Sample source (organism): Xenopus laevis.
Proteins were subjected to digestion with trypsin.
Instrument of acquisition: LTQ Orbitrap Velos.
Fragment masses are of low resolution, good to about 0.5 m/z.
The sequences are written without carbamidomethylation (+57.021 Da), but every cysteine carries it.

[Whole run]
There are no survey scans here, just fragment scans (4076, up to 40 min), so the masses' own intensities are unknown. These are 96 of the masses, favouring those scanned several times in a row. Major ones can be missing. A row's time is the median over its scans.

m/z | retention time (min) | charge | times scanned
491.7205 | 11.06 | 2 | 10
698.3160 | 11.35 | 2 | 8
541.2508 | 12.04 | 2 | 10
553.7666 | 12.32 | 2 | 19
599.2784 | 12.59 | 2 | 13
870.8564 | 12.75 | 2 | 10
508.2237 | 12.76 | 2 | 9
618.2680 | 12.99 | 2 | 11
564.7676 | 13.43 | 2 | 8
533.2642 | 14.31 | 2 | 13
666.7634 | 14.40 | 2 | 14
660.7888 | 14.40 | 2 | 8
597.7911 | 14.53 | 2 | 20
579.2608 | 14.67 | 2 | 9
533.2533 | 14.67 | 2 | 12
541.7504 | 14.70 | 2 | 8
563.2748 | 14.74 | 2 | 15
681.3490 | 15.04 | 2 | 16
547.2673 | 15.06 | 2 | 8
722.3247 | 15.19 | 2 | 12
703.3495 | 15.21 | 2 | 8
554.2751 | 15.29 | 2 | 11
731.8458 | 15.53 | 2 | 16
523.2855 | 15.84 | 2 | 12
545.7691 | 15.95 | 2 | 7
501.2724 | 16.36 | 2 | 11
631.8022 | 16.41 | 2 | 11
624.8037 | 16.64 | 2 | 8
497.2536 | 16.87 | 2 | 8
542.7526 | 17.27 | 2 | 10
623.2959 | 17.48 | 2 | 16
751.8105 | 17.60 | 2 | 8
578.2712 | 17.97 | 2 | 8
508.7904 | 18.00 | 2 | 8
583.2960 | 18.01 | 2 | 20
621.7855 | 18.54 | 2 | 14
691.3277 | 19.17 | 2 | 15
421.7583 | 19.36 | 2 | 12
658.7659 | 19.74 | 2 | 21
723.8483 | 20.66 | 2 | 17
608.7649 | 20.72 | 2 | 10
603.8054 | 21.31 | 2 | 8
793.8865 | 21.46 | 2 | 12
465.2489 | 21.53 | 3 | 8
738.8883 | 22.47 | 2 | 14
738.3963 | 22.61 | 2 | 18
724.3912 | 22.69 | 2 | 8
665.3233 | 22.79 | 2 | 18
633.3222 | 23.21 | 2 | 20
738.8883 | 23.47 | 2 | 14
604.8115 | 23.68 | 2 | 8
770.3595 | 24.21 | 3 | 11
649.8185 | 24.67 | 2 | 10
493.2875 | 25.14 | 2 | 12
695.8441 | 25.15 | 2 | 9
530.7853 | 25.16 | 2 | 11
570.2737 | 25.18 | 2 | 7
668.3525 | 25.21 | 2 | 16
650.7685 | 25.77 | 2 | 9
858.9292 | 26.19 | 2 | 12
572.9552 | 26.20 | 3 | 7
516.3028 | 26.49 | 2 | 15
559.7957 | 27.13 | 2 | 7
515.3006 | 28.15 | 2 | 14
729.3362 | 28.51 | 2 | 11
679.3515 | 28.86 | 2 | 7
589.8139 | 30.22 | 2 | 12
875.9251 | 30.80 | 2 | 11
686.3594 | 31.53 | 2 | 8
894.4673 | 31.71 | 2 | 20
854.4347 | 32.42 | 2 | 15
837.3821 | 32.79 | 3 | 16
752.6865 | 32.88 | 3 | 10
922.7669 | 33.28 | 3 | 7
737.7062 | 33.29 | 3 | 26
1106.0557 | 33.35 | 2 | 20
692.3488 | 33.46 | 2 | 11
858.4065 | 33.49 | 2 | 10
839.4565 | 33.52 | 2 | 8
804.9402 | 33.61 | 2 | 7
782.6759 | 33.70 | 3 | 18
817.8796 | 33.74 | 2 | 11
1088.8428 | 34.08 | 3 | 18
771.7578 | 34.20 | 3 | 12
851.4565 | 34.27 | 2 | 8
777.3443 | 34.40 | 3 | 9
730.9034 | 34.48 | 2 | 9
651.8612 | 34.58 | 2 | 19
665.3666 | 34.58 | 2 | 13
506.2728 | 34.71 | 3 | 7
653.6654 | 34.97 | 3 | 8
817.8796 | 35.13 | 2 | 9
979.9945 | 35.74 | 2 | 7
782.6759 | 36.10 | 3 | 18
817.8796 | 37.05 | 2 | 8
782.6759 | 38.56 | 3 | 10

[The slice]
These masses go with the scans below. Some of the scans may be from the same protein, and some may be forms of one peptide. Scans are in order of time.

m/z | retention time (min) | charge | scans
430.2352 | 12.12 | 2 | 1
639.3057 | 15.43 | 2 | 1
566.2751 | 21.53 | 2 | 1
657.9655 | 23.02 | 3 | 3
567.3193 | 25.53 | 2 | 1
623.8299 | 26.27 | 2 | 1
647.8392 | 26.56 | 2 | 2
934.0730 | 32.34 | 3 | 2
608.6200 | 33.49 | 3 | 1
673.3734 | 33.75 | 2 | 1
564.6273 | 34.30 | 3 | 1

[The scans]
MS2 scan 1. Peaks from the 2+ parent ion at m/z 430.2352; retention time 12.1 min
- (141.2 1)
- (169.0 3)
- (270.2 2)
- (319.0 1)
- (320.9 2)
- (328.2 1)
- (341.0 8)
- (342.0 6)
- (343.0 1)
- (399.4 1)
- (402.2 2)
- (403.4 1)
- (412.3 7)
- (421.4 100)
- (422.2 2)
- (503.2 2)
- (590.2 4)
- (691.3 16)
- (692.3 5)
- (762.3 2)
ID: PATSTLNR
Confidence: probable
Other candidates: (ac)-VKAETNR (outside chance)
Assigned peaks (first sequence): 421.4 is prec-H2O++ | 691.3 is y6 | 692.3 is y6 isotope | 590.2 is y5 | 169.0 is b2 | 762.3 is y7 | 402.2 is y3

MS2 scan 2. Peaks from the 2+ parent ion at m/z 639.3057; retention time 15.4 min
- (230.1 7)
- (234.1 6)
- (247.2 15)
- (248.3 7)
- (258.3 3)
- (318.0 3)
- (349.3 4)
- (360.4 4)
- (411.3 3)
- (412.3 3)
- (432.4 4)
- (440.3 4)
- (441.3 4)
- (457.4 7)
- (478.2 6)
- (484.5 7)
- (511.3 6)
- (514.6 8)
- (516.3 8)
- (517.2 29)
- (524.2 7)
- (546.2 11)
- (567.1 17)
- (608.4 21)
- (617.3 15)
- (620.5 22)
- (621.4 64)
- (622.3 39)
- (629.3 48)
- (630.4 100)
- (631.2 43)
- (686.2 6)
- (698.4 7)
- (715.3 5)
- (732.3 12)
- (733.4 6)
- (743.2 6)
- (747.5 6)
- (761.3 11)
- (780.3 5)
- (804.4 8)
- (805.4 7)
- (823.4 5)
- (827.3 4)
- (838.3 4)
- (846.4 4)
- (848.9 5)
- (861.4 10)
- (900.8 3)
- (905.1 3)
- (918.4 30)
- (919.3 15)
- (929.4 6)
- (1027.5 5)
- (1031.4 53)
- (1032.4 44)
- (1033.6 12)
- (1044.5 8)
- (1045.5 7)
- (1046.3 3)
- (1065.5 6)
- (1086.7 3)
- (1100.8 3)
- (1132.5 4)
ID: VM(ox)LGETNPADSK
Confidence: probable
Assigned peaks: 630.4 is prec-H2O++ | 1031.4 is y10 | 629.3 is b6-H2O | 1032.4 is y10 isotope | 631.2 is y6 | 918.4 is y9 | 517.2 is y5 | 919.3 is y9 isotope | 247.2 is b2 | 732.3 is y7 | 546.2 is b5 | 761.3 is b7 | 861.4 is y8 | 516.3 is y10++ | 1044.5 is b10 | 929.4 is b9 | 743.2 is b7-H2O | 234.1 is y2 | 715.3 is y7-NH3

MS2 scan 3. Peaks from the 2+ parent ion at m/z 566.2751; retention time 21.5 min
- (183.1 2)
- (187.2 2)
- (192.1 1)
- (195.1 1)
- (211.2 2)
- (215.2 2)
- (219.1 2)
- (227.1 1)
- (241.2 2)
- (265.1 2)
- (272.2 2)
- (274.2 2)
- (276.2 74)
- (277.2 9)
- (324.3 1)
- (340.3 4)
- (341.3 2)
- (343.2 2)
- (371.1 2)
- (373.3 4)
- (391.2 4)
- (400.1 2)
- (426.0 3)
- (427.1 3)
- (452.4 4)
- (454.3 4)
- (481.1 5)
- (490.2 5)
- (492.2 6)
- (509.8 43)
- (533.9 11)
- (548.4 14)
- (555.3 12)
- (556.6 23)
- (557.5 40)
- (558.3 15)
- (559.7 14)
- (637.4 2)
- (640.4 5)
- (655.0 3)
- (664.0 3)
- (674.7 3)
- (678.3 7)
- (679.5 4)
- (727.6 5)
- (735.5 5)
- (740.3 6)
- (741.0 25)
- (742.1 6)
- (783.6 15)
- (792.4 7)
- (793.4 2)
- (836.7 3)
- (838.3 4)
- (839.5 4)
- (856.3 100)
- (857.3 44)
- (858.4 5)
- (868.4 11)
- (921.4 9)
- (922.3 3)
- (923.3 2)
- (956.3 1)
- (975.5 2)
ID: LPENWTDTR
Confidence: secure
Protein: Low density lipoprotein receptor adapter protein 1-A (ldlrap1-a, Q801G1) (or a close relative)
Assigned peaks: 856.3 is b7 | 276.2 is y2 | 857.3 is b7 isotope | 509.8 is y8++ | 557.5 is prec-H2O++ | 921.4 is y7 | 792.4 is y6 | 678.3 is y5 | 492.2 is y4 | 640.4 is b5 | 391.2 is y3 | 838.3 is b7-H2O | 340.3 is b3 | 454.3 is b4 | 922.3 is y7 isotope | 793.4 is y6 isotope | 211.2 is b2

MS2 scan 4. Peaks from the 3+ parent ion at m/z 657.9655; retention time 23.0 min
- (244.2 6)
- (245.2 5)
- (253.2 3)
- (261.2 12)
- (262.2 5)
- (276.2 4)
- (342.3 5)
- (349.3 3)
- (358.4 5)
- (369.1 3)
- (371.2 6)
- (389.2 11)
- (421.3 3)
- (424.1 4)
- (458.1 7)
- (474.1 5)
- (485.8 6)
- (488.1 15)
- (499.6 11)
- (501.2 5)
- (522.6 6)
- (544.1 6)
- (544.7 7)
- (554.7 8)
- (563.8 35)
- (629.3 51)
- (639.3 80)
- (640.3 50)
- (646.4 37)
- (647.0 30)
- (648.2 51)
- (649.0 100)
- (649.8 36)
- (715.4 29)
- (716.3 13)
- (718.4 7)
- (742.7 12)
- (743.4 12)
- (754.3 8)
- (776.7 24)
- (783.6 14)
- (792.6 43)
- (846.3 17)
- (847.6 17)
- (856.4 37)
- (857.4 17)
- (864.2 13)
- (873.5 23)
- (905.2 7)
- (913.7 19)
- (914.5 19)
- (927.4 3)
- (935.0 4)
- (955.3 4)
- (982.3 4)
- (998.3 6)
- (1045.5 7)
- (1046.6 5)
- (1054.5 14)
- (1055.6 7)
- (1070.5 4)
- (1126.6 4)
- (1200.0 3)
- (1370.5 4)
ID: M(diox)SM(ox)KEVDEQMLNVQNK
Confidence: probable
Protein: Tubulin beta-4 chain (tubb4, P30883) (or a close relative)
Assigned peaks: 629.3 is b10++ | 792.6 is b13++ | 856.4 is b14++ | 563.8 is b9++ | 715.4 is y6 | 913.7 is b15++ | 846.3 is y7 | 488.1 is y4 | 716.3 is y6 isotope | 742.7 is b12++ | 261.2 is y2 | 499.6 is b8++ | 389.2 is y3 | 554.7 is b9-H2O++ | 754.3 is b6 | 998.3 is b8 | 1370.5 is b11

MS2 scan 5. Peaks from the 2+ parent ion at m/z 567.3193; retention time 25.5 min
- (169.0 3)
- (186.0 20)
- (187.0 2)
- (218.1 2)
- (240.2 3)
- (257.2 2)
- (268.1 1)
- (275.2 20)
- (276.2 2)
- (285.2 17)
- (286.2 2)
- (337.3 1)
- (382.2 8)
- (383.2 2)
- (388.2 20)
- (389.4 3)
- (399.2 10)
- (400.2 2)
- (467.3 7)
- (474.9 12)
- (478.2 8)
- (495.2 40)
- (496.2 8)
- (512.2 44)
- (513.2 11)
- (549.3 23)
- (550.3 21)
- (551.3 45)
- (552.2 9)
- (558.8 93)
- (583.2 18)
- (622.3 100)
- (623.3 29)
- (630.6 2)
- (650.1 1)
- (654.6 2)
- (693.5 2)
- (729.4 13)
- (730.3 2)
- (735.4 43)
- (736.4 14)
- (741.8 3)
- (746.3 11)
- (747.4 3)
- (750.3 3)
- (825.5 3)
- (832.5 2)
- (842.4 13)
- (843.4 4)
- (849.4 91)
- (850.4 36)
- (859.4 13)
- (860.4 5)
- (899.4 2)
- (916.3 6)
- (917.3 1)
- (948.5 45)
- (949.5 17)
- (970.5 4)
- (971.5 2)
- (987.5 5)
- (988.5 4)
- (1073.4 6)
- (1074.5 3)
ID: ANVNLAYLGAK
Confidence: probable
Assigned peaks: 622.3 is y6 | 849.4 is y8 | 948.5 is y9 | 551.3 is y5 | 512.2 is b5 | 735.4 is y7 | 495.2 is b5-NH3 | 850.4 is y8 isotope | 623.3 is y6 isotope | 388.2 is y4 | 186.0 is b2 | 275.2 is y3 | 583.2 is b6 | 949.5 is y9 isotope | 285.2 is b3 | 736.4 is y7 isotope | 729.4 is b7-NH3 | 859.4 is b8 | 842.4 is b8-NH3 | 474.9 is y9++ | 746.3 is b7 | 513.2 is b5 isotope | 399.2 is b4 | 552.2 is y5 isotope | 382.2 is b4-NH3 | 496.2 is b5-NH3 isotope | 916.3 is b9 | 860.4 is b8 isotope | 987.5 is b10 | 843.4 is b8-NH3 isotope | 970.5 is b10-NH3 | 988.5 is b10 isotope | 389.4 is y4 isotope | 169.0 is b2-NH3 | 747.4 is b7 isotope | 832.5 is y8-NH3 | 899.4 is b9-NH3 | 730.3 is b7-NH3 isotope | 971.5 is b10-NH3 isotope | 383.2 is b4-NH3 isotope | 218.1 is y2 | 400.2 is b4 isotope | 268.1 is b3-NH3 | 917.3 is b9 isotope

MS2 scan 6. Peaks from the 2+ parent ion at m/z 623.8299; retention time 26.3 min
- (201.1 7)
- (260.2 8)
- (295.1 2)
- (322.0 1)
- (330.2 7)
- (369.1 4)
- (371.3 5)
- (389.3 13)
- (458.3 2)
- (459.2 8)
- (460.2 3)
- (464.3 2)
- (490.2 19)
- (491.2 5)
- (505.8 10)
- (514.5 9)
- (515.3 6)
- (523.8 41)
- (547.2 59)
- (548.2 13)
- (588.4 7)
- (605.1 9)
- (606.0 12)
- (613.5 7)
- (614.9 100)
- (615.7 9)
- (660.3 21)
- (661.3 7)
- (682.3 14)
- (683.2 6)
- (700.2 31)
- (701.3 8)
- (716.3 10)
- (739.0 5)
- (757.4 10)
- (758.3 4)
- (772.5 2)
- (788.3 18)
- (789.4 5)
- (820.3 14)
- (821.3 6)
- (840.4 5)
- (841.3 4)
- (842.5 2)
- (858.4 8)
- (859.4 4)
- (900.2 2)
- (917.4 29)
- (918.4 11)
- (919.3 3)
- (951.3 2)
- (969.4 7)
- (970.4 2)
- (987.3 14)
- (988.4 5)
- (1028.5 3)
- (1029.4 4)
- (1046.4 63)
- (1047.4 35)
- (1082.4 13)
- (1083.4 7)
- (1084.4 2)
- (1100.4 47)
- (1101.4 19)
ID: EELSELASQIK
Confidence: probable
Protein: Lamina-associated polypeptide 2-like (LOC108697988, A0A8J0T7W0)
Assigned peaks: 614.9 is prec-H2O++ | 1100.4 is b10 | 1101.4 is b10 isotope | 788.3 is y7 | 987.3 is b9 | 1082.4 is b10-H2O | 459.2 is b4 | 858.4 is y8-NH3 | 260.2 is y2 | 330.2 is y6++ | 969.4 is b9-H2O | 789.4 is y7 isotope | 371.3 is y3-NH3 | 460.2 is b4 isotope | 772.5 is b7

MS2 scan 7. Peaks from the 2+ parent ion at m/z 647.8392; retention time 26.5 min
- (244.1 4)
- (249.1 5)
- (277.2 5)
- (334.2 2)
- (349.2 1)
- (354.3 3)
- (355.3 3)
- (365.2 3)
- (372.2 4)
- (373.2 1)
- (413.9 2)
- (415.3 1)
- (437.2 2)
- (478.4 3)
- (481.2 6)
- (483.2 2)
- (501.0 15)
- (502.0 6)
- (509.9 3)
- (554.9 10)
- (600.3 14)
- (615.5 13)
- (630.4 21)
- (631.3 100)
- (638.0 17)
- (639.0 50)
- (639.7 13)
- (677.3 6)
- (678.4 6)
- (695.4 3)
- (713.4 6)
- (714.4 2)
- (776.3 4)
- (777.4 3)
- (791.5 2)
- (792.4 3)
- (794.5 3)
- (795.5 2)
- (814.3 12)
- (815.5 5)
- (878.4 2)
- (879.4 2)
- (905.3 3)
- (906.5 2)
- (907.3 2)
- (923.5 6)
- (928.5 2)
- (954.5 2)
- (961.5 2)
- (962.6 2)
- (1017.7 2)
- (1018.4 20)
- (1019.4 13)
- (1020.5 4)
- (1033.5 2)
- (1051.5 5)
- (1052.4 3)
ID: YLGM(ox)TLVEQPK
Confidence: secure
Protein: Low density lipoprotein receptor adapter protein 1-A (ldlrap1-a, Q801G1) (or a close relative)
Assigned peaks: 639.0 is prec-H2O++ | 1018.4 is y9 | 501.0 is y4 or y9-H2O++ | 600.3 is y5 | 1019.4 is y9 isotope | 639.7 is prec-NH3++ | 814.3 is y7 | 481.2 is b4 | 677.3 is b6-H2O | 923.5 is b8 | 713.4 is y6 | 815.5 is y7 isotope | 1051.5 is b9 | 277.2 is b2 | 249.1 is a2 | 372.2 is y3 | 244.1 is y2 | 776.3 is b7-H2O | 794.5 is b7 | 1052.4 is b9 isotope | 905.3 is b8-H2O | 714.4 is y6 isotope | 483.2 is y4-H2O | 1033.5 is b9-H2O | 795.5 is b7 isotope | 373.2 is y3 isotope

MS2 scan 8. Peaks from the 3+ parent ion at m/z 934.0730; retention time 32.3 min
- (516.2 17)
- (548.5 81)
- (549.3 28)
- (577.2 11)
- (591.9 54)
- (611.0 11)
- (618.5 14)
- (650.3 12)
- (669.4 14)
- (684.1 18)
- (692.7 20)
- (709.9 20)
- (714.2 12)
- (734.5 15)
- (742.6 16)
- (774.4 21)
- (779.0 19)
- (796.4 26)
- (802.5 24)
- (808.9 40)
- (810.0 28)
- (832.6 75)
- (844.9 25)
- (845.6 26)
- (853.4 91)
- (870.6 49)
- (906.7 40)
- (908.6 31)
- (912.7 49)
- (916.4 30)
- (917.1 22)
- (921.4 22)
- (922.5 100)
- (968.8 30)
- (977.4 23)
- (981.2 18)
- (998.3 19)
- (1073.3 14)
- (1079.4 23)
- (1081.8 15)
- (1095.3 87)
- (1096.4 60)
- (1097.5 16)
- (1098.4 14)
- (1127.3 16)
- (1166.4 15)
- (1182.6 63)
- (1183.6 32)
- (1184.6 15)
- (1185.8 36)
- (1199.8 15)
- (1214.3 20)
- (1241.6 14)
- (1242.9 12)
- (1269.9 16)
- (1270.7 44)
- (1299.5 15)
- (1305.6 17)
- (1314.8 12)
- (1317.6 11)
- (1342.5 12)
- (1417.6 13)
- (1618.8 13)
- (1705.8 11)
ID: SM(ox)DHFDDIGPSVVMASPGMM(diox)QSGLSR
Confidence: outside chance
Other candidates: SM(ox)DHFDDIGPSVVMASPGM(diox)MQSGLSR (outside chance)
Protein: Cleavage and polyadenylation specificity factor subunit 3 (cpsf3.L, Q5XGZ1), if the peptide is right
Assigned peaks (first sequence): 853.4 is b16++ | 1095.3 is y10 | 548.5 is y10++ | 1182.6 is y11 | 1096.4 is y10 isotope | 591.9 is y11++ | 912.7 is y18++ | 1183.6 is y11 isotope | 968.8 is y19++ | 977.4 is b8 | 921.4 is b18-H2O++ | 774.4 is b14++ | 692.7 is y13++ | 998.3 is y9 | 1269.9 is b24++ | 742.6 is y14++ | 1299.5 is b12-H2O | 1618.8 is b15 | 1317.6 is b12 | 1705.8 is b16

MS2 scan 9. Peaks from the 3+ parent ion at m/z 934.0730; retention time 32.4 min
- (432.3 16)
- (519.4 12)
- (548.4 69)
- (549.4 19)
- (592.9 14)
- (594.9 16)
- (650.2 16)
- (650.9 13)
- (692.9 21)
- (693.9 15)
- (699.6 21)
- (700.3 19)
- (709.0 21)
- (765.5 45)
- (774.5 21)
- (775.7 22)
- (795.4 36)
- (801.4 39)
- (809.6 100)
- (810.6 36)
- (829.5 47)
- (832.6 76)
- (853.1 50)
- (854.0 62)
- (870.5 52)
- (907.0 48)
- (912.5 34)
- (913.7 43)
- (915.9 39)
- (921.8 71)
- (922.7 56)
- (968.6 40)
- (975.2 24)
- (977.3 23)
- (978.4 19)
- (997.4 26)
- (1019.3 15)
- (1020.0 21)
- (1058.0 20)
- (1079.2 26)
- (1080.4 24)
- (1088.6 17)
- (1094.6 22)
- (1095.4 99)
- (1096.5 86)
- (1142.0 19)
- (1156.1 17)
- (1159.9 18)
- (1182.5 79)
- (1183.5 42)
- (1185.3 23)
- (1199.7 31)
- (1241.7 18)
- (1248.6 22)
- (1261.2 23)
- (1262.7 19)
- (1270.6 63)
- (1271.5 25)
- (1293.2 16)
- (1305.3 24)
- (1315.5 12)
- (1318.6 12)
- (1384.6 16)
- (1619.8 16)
ID: SM(ox)DHFDDIGPSVVMASPGMM(diox)QSGLSR
Confidence: outside chance
Protein: Cleavage and polyadenylation specificity factor subunit 3 (cpsf3.L, Q5XGZ1), if the peptide is right
Assigned peaks: 1095.4 is y10 | 1096.5 is y10 isotope | 1182.5 is y11 | 548.4 is y10++ | 853.1 is b16++ | 765.5 is b14-H2O++ | 1183.5 is y11 isotope | 912.5 is y18++ | 1185.3 is b22++ | 1261.2 is b24-H2O++ | 977.3 is b8 | 774.5 is b14++ | 709.0 is b13++ | 692.9 is y13++ | 1384.6 is y13 | 432.3 is y4 | 519.4 is y5

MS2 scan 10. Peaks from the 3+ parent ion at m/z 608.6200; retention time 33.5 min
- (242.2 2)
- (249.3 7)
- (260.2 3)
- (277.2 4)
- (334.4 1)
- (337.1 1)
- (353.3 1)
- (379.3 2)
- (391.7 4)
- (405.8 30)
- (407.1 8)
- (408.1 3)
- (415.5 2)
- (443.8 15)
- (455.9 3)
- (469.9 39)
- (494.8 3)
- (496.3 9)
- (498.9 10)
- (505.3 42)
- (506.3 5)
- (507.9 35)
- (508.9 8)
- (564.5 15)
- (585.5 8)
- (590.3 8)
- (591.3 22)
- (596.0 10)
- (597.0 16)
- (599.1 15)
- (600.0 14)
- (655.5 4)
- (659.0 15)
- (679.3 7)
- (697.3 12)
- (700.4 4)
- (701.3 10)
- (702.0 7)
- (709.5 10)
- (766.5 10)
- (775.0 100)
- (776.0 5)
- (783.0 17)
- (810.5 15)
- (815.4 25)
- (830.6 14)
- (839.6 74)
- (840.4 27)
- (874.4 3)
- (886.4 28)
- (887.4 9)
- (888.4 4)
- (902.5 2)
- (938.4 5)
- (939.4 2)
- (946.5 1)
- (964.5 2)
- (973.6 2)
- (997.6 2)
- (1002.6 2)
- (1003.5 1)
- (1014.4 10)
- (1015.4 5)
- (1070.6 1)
ID: EHGEPFIQACM(ox)TFLK
Confidence: secure
Protein: CCR4-NOT transcription complex subunit 1 isoform X1 (cnot1.S, A0A8J0V6Y7)
Assigned peaks: 839.6 is b14++ | 505.3 is b9++ | 469.9 is b8++ | 507.9 is y8++ | 405.8 is b7++ | 886.4 is y7 | 815.4 is y6 | 783.0 is b13++ | 564.5 is y9++ | 443.8 is y7++ | 810.5 is b7 | 659.0 is b11++ | 830.6 is b14-H2O++ | 697.3 is b6 | 709.5 is b12++ | 1014.4 is y8 | 498.9 is y8-H2O++ | 887.4 is y7 isotope | 496.3 is b9-H2O++ | 407.1 is y3 | 585.5 is b10++ | 679.3 is b6-H2O | 1015.4 is y8 isotope | 938.4 is b8 | 655.5 is y5 | 700.4 is b12-H2O++ | 260.2 is y2 | 408.1 is y3 isotope | 939.4 is b8 isotope

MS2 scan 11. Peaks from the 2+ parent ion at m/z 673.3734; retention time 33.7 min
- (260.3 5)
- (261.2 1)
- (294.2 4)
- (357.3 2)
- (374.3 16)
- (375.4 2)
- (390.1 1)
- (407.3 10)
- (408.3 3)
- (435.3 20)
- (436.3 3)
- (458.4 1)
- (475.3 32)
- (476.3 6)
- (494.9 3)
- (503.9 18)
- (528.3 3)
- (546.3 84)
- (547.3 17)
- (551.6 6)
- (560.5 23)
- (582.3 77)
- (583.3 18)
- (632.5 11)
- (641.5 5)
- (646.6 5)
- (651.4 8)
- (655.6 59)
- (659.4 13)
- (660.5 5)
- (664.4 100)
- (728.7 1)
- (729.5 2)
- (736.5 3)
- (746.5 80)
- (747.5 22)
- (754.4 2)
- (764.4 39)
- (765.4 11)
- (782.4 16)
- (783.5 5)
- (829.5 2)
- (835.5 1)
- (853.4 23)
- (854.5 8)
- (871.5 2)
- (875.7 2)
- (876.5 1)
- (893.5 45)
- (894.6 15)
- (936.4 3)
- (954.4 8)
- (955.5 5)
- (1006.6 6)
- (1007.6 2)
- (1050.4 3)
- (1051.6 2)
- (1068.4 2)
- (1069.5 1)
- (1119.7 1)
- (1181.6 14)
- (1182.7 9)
ID: EPLLM(ox)SIATNLK
Confidence: secure
Protein: CCR4-NOT transcription complex subunit 1 isoform X1 (cnot1.S, A0A8J0V6Y7)
Assigned peaks: 664.4 is prec-H2O++ | 546.3 is y5 | 746.5 is y7 | 582.3 is b5-H2O | 893.5 is y8 | 475.3 is y4 | 853.4 is b8-H2O | 560.5 is y10++ | 747.5 is y7 isotope | 435.3 is b4-H2O | 503.9 is y9++ | 583.3 is b5-H2O isotope | 547.3 is y5 isotope | 374.3 is y3 | 782.4 is b7-H2O | 894.6 is y8 isotope | 1181.6 is b11-H2O | 659.4 is y6 | 854.5 is b8-H2O isotope | 954.4 is b9-H2O | 1006.6 is y9 | 476.3 is y4 isotope | 660.5 is y6 isotope | 783.5 is b7-H2O isotope | 641.5 is y6-H2O | 260.3 is y2 | 528.3 is y5-H2O | 436.3 is b4-H2O isotope | 494.9 is y9-H2O++ | 357.3 is y3-NH3 | 375.4 is y3 isotope | 871.5 is b8 | 1007.6 is y9 isotope

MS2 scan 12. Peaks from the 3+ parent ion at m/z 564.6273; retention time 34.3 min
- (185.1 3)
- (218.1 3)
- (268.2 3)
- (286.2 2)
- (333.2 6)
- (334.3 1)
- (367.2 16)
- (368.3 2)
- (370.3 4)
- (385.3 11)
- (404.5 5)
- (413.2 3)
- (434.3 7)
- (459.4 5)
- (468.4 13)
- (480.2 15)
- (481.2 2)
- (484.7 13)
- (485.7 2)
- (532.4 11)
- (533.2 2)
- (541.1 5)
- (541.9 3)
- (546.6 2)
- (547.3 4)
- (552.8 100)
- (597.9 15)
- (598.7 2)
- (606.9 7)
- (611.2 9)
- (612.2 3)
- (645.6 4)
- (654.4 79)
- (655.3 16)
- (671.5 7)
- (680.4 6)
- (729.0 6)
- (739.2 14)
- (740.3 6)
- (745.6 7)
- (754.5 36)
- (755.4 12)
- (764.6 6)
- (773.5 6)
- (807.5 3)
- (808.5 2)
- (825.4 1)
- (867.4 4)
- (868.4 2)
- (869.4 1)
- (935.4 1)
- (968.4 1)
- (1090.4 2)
ID: ALTVPELTQQMFDAK
Confidence: secure
Protein: Tubulin beta-4 chain (tubb4, P30883)
Assigned peaks: 654.4 is y11++ | 754.5 is y13++ | 367.2 is b4-H2O | 597.9 is b11-H2O++ | 480.2 is y4 | 739.2 is y6 | 484.7 is y8++ | 468.4 is b9-H2O++ | 532.4 is b10-H2O++ or y9-H2O++ | 385.3 is b4 | 611.2 is y5 or b6 | 606.9 is b11++ | 671.5 is b12-H2O++ | 434.3 is y7++ | 680.4 is b12++ | 333.2 is y3 | 740.3 is y6 isotope | 729.0 is b13-H2O++ | 773.5 is b14++ | 867.4 is y7 | 370.3 is y6++ | 185.1 is b2 | 218.1 is y2 | 807.5 is b8-H2O | 413.2 is b8++ | 286.2 is b3 | 368.3 is b4-H2O isotope | 481.2 is y4 isotope | 868.4 is y7 isotope | 825.4 is b8 | 968.4 is y8

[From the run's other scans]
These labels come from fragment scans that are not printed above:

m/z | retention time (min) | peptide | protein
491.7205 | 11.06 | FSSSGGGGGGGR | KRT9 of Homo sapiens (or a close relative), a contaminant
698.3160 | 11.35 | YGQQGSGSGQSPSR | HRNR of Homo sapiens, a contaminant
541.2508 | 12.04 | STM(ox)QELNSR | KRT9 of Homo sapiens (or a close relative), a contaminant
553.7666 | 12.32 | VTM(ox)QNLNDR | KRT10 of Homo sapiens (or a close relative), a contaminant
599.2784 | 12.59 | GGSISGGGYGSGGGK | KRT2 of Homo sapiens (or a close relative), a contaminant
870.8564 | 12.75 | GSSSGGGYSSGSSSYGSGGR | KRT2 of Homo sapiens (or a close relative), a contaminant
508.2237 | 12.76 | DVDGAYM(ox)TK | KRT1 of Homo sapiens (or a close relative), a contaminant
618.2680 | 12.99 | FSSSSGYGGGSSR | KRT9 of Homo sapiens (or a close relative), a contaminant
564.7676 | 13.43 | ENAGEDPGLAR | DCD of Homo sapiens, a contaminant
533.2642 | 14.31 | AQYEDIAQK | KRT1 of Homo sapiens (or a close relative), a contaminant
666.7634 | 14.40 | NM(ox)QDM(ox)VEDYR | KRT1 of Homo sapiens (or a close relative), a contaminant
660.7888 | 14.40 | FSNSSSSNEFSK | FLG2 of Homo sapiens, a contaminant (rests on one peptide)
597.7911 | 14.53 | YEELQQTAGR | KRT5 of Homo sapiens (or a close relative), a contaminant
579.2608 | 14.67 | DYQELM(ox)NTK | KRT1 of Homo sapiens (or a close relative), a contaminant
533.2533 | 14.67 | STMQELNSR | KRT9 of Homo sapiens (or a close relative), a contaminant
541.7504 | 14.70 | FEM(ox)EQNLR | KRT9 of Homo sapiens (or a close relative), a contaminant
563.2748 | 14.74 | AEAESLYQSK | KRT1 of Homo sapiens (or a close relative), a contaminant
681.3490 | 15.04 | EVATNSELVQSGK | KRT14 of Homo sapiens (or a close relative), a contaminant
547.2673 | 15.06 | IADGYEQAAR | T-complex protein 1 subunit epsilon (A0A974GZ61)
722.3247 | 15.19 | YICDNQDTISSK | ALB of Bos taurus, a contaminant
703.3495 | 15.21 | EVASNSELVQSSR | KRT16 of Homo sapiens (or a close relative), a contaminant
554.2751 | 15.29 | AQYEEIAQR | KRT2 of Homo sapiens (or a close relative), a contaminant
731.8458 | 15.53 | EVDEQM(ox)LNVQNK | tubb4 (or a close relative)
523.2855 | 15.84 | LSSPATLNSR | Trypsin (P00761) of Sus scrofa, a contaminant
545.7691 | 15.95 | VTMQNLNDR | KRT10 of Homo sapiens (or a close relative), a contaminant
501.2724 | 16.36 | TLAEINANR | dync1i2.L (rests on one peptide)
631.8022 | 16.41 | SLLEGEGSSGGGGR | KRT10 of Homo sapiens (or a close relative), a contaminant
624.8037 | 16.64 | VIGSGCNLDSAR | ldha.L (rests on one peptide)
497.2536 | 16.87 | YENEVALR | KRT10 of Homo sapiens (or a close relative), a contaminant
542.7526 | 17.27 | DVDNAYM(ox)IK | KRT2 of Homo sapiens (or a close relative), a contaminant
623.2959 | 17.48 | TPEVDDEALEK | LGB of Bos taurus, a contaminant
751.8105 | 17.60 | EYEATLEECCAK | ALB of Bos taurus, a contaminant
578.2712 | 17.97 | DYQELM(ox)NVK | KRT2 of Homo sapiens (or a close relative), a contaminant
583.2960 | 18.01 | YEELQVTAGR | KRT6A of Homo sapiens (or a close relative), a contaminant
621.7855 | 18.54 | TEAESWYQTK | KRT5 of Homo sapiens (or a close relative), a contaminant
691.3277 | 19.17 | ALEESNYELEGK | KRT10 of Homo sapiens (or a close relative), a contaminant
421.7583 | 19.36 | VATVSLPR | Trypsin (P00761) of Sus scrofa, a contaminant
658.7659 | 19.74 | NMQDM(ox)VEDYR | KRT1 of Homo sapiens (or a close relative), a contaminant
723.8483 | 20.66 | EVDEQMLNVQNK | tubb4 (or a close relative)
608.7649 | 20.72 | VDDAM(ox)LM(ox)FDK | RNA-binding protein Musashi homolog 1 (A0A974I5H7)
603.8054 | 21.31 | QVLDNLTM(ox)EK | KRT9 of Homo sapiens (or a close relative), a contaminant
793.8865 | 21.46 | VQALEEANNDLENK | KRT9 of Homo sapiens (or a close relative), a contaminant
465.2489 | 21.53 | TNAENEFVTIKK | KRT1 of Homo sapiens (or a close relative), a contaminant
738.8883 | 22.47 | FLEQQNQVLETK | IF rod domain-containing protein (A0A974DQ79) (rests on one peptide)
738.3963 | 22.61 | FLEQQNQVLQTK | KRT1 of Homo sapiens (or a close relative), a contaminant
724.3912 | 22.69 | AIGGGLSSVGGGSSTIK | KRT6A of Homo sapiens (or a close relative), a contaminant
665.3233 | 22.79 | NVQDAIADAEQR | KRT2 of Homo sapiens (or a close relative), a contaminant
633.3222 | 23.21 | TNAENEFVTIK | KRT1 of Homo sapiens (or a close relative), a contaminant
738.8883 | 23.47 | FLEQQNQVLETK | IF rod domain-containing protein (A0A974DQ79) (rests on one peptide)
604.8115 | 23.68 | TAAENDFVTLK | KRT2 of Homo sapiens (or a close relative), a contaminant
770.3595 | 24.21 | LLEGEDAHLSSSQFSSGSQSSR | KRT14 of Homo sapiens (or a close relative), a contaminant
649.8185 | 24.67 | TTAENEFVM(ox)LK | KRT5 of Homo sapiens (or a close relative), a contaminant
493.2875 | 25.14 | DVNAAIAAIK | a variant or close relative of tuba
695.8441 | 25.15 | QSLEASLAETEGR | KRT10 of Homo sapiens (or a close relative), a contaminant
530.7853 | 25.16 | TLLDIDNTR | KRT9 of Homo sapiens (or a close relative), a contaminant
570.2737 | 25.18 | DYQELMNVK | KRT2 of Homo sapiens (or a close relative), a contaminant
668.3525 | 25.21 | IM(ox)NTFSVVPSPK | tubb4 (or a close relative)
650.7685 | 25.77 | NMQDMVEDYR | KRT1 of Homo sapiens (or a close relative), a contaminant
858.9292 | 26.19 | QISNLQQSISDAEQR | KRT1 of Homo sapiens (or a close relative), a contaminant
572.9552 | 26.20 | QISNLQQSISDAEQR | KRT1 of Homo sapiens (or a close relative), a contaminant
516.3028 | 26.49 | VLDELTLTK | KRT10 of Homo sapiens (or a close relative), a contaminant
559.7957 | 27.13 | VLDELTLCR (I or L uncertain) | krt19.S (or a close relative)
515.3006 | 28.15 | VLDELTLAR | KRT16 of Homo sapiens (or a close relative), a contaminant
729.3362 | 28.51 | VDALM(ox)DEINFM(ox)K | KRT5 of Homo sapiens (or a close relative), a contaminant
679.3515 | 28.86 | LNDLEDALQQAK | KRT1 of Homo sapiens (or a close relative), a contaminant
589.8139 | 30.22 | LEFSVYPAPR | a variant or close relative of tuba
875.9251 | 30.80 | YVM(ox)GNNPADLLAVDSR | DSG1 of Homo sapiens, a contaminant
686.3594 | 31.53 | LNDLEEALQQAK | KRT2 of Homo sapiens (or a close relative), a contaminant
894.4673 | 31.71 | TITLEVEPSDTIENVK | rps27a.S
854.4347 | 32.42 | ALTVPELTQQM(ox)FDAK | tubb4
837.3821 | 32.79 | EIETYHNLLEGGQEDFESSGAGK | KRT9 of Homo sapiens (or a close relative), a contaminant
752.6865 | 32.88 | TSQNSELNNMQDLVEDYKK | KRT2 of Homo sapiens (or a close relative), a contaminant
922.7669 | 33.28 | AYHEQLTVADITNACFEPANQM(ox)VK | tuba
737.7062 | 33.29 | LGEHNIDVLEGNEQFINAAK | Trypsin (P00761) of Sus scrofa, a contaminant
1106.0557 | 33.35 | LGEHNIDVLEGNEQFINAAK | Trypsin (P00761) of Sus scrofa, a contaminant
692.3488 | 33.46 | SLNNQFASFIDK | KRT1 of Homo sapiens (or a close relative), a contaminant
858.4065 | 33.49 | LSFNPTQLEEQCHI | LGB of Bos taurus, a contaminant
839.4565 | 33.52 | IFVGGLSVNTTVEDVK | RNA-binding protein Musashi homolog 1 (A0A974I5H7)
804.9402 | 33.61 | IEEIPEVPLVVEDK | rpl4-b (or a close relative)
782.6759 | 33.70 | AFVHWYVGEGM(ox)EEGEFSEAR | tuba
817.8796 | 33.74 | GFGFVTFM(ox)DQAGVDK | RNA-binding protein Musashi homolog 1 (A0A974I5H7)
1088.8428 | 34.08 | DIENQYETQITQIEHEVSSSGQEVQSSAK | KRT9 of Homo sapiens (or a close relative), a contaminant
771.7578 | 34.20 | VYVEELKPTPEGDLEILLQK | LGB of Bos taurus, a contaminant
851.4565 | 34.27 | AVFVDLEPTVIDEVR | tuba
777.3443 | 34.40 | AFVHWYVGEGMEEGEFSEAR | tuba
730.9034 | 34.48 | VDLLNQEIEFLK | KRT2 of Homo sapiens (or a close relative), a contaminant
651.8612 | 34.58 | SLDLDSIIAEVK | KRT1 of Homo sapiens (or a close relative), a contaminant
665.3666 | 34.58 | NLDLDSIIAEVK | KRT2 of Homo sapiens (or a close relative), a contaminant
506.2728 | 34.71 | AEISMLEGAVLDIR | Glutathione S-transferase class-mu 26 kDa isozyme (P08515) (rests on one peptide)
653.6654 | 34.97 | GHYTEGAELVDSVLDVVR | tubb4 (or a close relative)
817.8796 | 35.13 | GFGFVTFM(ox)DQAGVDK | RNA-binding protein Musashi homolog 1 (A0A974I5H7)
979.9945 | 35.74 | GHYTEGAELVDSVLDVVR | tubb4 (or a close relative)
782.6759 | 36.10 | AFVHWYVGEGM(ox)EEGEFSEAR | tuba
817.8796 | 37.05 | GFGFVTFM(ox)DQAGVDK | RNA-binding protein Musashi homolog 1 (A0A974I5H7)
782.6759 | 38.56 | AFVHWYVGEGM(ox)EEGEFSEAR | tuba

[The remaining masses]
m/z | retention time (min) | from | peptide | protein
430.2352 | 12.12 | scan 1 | PATSTLNR | -
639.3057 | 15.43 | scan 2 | VM(ox)LGETNPADSK | -
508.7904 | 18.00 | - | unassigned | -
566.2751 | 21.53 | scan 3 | LPENWTDTR | ldlrap1-a (or a close relative)
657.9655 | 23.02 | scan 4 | M(diox)SM(ox)KEVDEQMLNVQNK | tubb4 (or a close relative)
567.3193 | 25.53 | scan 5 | ANVNLAYLGAK | -
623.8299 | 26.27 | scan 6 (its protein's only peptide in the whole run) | EELSELASQIK | Lamina-associated polypeptide 2-like (A0A8J0T7W0) (rests on one peptide)
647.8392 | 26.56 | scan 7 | YLGM(ox)TLVEQPK | ldlrap1-a (or a close relative)
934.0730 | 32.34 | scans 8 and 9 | SM(ox)DHFDDIGPSVVMASPGMM(diox)QSGLSR (only a guess) | cpsf3.L, if the peptide is right
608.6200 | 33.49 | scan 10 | EHGEPFIQACM(ox)TFLK | cnot1.S
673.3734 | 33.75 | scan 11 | EPLLM(ox)SIATNLK | cnot1.S
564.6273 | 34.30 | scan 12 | ALTVPELTQQMFDAK | tubb4

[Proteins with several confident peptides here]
- Scans 3 and 7: 2 peptides of Low density lipoprotein receptor adapter protein 1-A (ldlrap1-a, Q801G1). These scans cover residues 30-38 and 51-61 of its 309 residues. Each could also come from a close relative.
- Scans 4 and 12: 2 peptides of Tubulin beta-4 chain (tubb4, P30883). These scans cover residues 283-297 and 321-336 of its 445 residues. 1 of the peptides could also come from a close relative.
- Scans 10 and 11: 2 peptides of CCR4-NOT transcription complex subunit 1 isoform X1 (cnot1.S, A0A8J0V6Y7). These scans cover residues 607-621 and 1498-1509 of its 2416 residues.